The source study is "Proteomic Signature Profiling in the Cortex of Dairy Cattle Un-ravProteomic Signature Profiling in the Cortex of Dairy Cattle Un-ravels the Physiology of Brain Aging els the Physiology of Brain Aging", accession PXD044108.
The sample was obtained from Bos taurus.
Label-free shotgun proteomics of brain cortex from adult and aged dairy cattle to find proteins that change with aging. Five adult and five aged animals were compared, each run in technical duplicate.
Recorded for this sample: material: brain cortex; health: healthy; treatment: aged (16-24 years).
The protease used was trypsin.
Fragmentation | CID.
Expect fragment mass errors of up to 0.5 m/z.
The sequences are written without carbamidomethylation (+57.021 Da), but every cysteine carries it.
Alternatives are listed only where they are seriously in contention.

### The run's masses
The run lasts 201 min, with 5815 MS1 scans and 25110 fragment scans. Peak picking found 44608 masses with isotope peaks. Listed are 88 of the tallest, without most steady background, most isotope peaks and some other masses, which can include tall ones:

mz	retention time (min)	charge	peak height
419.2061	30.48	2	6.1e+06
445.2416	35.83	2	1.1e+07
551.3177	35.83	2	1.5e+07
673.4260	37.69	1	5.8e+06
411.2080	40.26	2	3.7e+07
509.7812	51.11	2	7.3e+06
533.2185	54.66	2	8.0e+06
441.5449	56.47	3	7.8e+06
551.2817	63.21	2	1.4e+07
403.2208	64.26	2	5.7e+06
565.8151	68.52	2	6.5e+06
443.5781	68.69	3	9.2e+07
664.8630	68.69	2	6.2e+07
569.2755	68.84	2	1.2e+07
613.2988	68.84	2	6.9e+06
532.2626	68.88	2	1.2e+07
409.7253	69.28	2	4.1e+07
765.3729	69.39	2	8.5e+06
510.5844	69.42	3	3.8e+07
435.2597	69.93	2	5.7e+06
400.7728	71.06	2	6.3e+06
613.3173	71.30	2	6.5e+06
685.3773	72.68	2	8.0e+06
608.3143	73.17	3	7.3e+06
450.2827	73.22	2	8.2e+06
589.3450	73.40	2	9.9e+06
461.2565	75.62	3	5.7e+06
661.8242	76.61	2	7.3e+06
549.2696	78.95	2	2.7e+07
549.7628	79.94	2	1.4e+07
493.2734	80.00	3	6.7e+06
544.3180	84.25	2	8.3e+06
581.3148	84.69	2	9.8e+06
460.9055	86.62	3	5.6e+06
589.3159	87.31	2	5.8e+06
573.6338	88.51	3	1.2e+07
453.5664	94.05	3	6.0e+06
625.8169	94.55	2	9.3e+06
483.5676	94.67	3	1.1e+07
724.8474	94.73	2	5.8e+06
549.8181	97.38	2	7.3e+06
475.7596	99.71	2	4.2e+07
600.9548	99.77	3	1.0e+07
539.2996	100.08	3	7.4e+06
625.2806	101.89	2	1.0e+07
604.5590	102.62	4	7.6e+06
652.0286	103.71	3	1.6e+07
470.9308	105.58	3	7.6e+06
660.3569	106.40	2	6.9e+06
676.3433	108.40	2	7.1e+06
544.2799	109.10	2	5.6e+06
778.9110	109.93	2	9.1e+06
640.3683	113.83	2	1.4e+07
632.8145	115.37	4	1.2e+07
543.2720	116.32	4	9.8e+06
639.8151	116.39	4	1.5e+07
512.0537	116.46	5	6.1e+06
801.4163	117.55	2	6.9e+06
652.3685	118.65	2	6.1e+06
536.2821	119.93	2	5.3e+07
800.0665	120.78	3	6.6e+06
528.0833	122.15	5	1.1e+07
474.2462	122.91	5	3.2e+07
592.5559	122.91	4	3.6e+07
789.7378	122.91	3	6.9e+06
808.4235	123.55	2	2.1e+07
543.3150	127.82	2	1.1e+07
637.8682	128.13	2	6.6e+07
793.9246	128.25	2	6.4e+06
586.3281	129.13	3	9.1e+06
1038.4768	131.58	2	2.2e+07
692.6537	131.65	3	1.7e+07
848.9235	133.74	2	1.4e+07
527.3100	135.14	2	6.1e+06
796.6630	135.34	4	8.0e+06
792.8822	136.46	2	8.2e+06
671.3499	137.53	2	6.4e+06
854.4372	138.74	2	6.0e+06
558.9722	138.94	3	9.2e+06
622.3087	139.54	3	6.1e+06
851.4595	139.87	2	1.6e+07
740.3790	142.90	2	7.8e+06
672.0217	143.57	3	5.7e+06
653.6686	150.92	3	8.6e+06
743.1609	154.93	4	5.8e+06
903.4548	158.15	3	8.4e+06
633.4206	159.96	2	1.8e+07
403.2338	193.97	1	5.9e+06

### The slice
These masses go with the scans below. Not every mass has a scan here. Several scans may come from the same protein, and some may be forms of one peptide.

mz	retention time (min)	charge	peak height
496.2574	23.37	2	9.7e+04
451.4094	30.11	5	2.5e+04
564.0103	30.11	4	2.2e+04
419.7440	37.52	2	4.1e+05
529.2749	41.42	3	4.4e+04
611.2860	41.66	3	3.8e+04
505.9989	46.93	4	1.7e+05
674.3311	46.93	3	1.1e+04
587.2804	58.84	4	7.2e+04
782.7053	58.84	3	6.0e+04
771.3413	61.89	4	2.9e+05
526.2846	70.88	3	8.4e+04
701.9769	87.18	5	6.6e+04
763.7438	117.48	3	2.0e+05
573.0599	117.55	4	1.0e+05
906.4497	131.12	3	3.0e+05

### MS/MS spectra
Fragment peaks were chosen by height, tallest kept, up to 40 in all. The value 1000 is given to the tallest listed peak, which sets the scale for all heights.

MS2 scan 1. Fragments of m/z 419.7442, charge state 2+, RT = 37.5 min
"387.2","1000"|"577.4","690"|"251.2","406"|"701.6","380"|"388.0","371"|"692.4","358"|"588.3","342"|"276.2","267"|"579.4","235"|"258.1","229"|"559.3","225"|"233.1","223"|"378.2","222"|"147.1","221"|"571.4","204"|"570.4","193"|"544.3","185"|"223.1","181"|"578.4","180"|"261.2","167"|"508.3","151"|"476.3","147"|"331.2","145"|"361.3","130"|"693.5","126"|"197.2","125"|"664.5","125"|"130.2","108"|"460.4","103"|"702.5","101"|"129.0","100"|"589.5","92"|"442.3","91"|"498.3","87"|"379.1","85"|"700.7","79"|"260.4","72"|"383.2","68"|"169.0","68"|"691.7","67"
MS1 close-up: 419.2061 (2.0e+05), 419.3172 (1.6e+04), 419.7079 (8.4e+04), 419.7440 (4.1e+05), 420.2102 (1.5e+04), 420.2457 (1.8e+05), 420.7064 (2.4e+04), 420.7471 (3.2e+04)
Rank 1: HLQEALK (99%)
From: Microtubule associated protein 1A (MAP1A, A0A3Q1M9Z4)
Peak identities:
- 147.1: y1
- 331.2: y3
- 460.4: y4
- 588.3: y5
- 701.6: y6
- 251.2: b2
- 508.3: b4
- 579.4: b5
- 692.4: b6
- 442.3: y4-H2O
- 570.4: y5-H2O
- 233.1: b2-H2O
- 361.3: b3-H2O
- 223.1: a2
- 589.5: y5 13C
- 693.5: b6 13C
- 702.5: y6 13C

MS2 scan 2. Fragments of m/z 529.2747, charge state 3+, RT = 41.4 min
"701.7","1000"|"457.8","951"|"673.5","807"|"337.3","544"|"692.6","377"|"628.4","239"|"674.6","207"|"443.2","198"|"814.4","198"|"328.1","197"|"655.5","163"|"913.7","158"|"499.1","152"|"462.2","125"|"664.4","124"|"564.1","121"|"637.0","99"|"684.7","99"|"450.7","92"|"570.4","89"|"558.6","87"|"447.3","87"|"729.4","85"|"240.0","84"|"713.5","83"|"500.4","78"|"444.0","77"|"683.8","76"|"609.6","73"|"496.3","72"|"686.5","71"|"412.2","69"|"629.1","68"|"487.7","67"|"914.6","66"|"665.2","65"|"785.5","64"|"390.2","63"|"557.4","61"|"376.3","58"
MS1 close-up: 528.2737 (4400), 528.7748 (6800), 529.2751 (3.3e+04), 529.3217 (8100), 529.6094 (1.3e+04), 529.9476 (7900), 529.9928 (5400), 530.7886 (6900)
Rank 1: ALEQEDKVPEGKDK (99%)
From: Microtubule associated protein 1A (MAP1A, A0A3Q1M9Z4)
Peak identities:
- 390.2: y3
- 447.3: y4
- 673.5: y6
- 337.3: y6++
- 450.7: y8++
- 637.0: y11++
- 701.7: y12++
- 686.5: b6
- 814.4: b7
- 913.7: b8
- 570.4: b10++
- 655.5: y6-H2O
- 564.1: y10-H2O++
- 692.6: y12-H2O++
- 674.6: y6 13C
- 914.6: b8 13C

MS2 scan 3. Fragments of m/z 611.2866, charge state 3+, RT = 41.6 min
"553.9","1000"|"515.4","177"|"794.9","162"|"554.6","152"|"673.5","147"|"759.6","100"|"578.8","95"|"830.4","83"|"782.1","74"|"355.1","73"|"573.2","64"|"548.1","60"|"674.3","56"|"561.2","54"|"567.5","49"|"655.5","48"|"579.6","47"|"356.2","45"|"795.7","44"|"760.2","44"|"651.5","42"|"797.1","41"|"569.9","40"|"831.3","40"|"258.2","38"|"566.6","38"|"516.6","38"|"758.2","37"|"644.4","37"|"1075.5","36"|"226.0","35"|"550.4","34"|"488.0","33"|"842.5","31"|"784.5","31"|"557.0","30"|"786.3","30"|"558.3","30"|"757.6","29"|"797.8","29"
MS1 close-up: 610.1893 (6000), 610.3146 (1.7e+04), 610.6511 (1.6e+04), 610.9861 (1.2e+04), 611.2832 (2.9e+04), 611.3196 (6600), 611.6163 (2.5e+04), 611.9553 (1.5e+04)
Rank 1: DQASEGKDEDLEPKDR (90%)
From: Microtubule associated protein 1A (MAP1A, A0A3Q1M9Z4)
Peak identities:
- 515.4: y4
- 258.2: y4++
- 644.4: y5
- 757.6: y6
- 651.5: y11++
- 759.6: y13++
- 794.9: y14++
- 1075.5: b10
- 226.0: b2-H2O

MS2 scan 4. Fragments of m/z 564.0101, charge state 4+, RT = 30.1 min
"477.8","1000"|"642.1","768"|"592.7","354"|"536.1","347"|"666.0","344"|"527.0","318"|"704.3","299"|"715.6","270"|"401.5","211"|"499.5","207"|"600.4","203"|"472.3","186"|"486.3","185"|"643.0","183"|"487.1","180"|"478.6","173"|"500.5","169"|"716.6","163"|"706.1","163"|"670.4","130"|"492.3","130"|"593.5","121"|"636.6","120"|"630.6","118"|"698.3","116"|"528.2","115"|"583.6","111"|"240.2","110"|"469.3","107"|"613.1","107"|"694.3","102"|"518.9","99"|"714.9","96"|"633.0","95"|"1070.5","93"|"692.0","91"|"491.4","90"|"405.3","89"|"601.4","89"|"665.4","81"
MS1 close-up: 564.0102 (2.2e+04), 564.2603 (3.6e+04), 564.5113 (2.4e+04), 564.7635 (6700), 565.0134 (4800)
Rank 1: GSDSEHRETAPDQKDQAPER (99%)
From: Microtubule associated protein 1A (MAP1A, A0A3Q1M9Z4)
Peak identities:
- 401.5: y3
- 472.3: y4
- 600.4: y5
- 715.6: y6
- 592.7: y10++
- 636.6: y16+++
- 1070.5: b10
- 536.1: b10++
- 642.1: b12++
- 706.1: b13++
- 527.0: b10-H2O++
- 633.0: b12-H2O++
- 601.4: y5 13C
- 716.6: y6 13C

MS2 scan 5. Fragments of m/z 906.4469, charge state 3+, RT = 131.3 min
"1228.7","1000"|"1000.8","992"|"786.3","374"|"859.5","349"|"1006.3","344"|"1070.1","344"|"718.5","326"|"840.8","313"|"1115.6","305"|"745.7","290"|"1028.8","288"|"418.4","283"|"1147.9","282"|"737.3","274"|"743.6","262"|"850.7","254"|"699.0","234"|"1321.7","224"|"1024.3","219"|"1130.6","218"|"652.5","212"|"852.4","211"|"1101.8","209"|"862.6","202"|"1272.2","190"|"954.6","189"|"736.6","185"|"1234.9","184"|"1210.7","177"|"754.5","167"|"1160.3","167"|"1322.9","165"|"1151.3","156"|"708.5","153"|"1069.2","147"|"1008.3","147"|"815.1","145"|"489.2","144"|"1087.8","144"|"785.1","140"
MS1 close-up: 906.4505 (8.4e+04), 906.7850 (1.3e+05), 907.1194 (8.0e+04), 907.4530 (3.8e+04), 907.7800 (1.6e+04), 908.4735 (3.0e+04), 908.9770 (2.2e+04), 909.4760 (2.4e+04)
Rank 1: ADITDDSPDGKLPASSFSPTALLGEGR (90%)
From: Microtubule associated protein 1A (MAP1A, A0A3Q1M9Z4)
Peak identities:
- 418.4: y4
- 1147.9: y11
- 1234.9: y12
- 1321.7: y13
- 745.7: y15++
- 1101.8: y22++
- 718.5: b7
- 1115.6: b11
- 1228.7: b12
- 699.0: b14++
- 786.3: b16++
- 859.5: b17++
- 1272.2: b26++
- 736.6: y15-H2O++
- 1210.7: b12-H2O
- 850.7: b17-H2O++
- 1028.8: b21-H2O++
- 1000.8: y10 or y20++

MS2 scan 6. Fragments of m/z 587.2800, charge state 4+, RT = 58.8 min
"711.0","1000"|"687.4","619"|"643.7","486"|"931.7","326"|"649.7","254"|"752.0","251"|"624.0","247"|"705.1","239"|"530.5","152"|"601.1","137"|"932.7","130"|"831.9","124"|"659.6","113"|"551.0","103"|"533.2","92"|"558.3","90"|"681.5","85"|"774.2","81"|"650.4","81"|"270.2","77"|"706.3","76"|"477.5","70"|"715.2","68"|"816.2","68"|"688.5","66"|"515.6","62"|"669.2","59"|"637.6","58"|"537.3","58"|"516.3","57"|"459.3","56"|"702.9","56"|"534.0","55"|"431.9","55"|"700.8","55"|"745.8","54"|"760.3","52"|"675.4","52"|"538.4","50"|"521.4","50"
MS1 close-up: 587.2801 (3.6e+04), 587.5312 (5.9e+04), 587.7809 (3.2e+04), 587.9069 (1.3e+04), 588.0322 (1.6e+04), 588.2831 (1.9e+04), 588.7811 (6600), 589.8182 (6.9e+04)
Rank 1: DTALEQKDQASEGKDEDLEPK (90%)
From: Microtubule associated protein 1A (MAP1A, A0A3Q1M9Z4)
Peak identities:
- 601.1: y5
- 624.0: y11++
- 659.6: y12++
- 711.0: y19+++
- 530.5: b5
- 551.0: b10++
- 687.4: b13++
- 270.2: b3-H2O
- 649.7: y17+++ or b12-H2O++

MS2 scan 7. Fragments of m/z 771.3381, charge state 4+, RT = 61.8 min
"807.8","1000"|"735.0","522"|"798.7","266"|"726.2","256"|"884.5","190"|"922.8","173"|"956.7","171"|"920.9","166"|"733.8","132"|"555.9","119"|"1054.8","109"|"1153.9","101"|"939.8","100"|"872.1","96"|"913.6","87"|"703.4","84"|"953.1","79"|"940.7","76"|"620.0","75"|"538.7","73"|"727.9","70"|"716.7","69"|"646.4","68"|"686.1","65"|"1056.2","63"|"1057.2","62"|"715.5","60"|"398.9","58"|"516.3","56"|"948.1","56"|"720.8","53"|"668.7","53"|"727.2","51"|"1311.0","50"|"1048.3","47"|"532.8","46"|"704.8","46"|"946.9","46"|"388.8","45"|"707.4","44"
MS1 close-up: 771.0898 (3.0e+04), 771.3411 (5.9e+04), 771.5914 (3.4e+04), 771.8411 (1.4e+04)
Rank 1: AGDSHASEEPEQTEPEQ(+0.98)REPTPYPDER (45%); or AGDSHASEEPEQTEPEQR(+0.98)EPTPYPDER (15%); or AGDSHASEEPEQTEPEQREPTPYPDER via the M+1 peak (10%); or AGDSHASEEPEQ(+0.98)TEPEQREPTPYPDER (5%)
From: Microtubule associated protein 1A (MAP1A, A0A3Q1M9Z4)
Peak identities, assuming the first:
- 516.3: y4
- 388.8: y6++
- 807.8: y13++
- 872.1: y14++
- 922.8: y15++
- 733.8: y18+++
- 884.5: b9
- 555.9: b11++
- 620.0: b12++
- 735.0: b14++
- 1054.8: b19++
- 1153.9: b21++
- 726.2: b14-H2O++ or b14-NH3++

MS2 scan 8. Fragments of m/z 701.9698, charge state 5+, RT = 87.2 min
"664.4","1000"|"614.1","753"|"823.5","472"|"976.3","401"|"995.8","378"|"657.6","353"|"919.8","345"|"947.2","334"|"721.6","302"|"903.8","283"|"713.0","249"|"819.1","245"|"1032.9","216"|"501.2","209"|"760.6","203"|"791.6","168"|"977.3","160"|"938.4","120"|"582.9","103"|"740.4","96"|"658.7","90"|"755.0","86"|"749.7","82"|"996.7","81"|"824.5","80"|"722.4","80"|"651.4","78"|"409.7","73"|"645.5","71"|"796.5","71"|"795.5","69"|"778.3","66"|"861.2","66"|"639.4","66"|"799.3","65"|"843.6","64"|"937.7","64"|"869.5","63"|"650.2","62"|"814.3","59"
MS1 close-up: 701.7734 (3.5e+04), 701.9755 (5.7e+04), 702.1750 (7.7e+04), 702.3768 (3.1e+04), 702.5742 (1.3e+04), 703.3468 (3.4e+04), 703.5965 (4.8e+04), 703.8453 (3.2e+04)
Rank 1: SQ(+0.98)QLTVSAAQKPRPSSGNLLQSPEPSYGPARPR (20%); or SQQ(+0.98)LTVSAAQKPRPSSGNLLQSPEPSYGPARPR (20%); or SQQLTVSAAQKPRPSSGN(+0.98)LLQSPEPSYGPARPR (10%); or SQQLTVSAAQKPRPSSGNLLQSPEPSYGPARPR via the M+1 peak (5%)
From: Synaptic Ras GTPase activating protein 1 (SYNGAP1, F1MBI8), if the peptide is right
Peak identities, assuming the first:
- 657.6: y12++
- 721.6: y13++
- 976.3: b19++
- 1032.9: b20++
- 869.5: b9-H2O
- 919.8: y17++ or b18++

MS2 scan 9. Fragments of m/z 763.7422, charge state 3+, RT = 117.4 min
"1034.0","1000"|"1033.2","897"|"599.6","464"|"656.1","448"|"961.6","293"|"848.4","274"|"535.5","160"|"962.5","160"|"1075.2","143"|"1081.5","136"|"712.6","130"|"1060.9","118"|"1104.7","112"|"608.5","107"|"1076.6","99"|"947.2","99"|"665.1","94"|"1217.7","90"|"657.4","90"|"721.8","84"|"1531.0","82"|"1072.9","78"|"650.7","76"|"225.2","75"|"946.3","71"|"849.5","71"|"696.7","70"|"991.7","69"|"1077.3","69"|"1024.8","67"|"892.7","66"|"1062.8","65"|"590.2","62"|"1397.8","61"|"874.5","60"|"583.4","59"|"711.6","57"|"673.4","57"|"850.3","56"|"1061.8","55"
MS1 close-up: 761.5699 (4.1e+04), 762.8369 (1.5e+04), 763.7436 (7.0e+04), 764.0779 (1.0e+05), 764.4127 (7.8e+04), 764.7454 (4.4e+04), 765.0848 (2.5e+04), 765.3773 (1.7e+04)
Rank 1: HSPGVITSLGEHILTPDSSLTK (90%)
From: Microtubule associated protein 1A (MAP1A, A0A3Q1M9Z4)
Peak identities:
- 535.5: y5
- 848.4: y8
- 961.6: y9
- 1397.8: y13
- 1033.2: y20++
- 1076.6: y21++
- 225.2: b2
- 892.7: b9
- 608.5: b12++
- 665.1: b13++
- 721.8: b14++
- 947.2: y18-H2O++
- 874.5: b9-H2O
- 599.6: b12-H2O++
- 656.1: b13-H2O++
- 849.5: y8 13C
- 962.5: y9 13C

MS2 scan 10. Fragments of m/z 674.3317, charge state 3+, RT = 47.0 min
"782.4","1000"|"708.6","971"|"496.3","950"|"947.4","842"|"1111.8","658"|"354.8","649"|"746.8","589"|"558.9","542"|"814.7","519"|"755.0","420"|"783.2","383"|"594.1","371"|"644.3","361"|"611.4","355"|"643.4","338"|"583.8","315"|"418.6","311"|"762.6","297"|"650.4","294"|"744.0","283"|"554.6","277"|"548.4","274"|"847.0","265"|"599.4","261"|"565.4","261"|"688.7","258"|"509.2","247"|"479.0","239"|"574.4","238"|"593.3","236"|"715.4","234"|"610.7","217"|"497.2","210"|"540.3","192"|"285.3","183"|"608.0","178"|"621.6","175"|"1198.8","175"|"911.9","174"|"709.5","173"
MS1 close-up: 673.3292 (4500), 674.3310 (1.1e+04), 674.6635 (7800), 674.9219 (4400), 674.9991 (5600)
Rank 1: KAEEEREGEVGVPDHSPR (90%)
From: Microtubule associated protein 1A (MAP1A, A0A3Q1M9Z4)
Peak identities:
- 496.3: y4
- 611.4: y5
- 708.6: y6
- 354.8: y6++
- 782.4: y14++
- 847.0: y15++
- 911.9: y16++
- 947.4: y17++
- 608.0: b11++
- 593.3: y5-H2O
- 715.4: a6
- 497.2: y4 13C
- 709.5: y6 13C

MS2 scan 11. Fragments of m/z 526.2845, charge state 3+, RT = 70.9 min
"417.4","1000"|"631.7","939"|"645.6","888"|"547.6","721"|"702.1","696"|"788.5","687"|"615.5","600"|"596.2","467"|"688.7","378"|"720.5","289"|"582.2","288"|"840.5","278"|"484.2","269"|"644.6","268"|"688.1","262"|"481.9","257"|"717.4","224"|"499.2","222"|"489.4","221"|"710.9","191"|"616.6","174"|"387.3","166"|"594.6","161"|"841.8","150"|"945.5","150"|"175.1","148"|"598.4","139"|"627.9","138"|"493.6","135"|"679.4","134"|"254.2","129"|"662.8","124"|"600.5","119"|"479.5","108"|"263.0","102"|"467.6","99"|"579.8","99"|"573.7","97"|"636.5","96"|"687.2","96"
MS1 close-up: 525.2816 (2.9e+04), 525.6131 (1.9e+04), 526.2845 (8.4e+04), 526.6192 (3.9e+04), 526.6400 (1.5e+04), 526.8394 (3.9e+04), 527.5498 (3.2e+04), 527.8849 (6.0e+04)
Rank 1: (-17.03)-QSERPRPQPMVLR (99%)
From: Synaptic Ras GTPase activating protein 1 (SYNGAP1, F1MBI8)
Peak identities:
- 175.1: y1
- 387.3: y3
- 615.5: y5
- 840.5: y7
- 499.2: y8++
- 547.6: y9++
- 484.2: b4
- 481.9: b8++
- 596.2: b10++
- 645.6: b11++
- 702.1: b12++
- 598.4: y5-NH3
- 636.5: b11-H2O++
- 417.4: y10+++ or b7++
- 616.6: y5 13C

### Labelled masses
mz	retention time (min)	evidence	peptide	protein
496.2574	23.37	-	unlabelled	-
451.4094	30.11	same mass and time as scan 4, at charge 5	GSDSEHRETAPDQKDQAPER	MAP1A
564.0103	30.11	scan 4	GSDSEHRETAPDQKDQAPER	MAP1A
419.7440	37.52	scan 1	HLQEALK	MAP1A
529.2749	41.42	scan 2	ALEQEDKVPEGKDK	MAP1A
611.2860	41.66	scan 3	DQASEGKDEDLEPKDR	MAP1A
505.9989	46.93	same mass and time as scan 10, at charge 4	KAEEEREGEVGVPDHSPR	MAP1A
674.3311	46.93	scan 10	KAEEEREGEVGVPDHSPR	MAP1A
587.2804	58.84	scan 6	DTALEQKDQASEGKDEDLEPK	MAP1A
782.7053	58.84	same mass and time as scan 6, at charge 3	DTALEQKDQASEGKDEDLEPK	MAP1A
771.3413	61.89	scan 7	AGDSHASEEPEQTEPEQ(+0.98)REPTPYPDER (modification uncertain)	MAP1A
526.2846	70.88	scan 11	(-17.03)-QSERPRPQPMVLR	SYNGAP1
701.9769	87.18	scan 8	SQ(+0.98)QLTVSAAQKPRPSSGNLLQSPEPSYGPARPR (only a guess)	SYNGAP1, if the peptide is right
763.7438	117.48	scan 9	HSPGVITSLGEHILTPDSSLTK	MAP1A
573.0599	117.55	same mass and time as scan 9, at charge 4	HSPGVITSLGEHILTPDSSLTK	MAP1A
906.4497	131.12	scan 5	ADITDDSPDGKLPASSFSPTALLGEGR	MAP1A

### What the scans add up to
- Scans 1, 2, 3, 4, 5, 6, 7, 9 and 10: 9 peptides of Microtubule associated protein 1A (MAP1A, A0A3Q1M9Z4). These scans cover residues 914-920, 1509-1557, 1646-1665, 1737-1759, 1795-1808, 2234-2251 and 2258-2284 of its 3122 residues.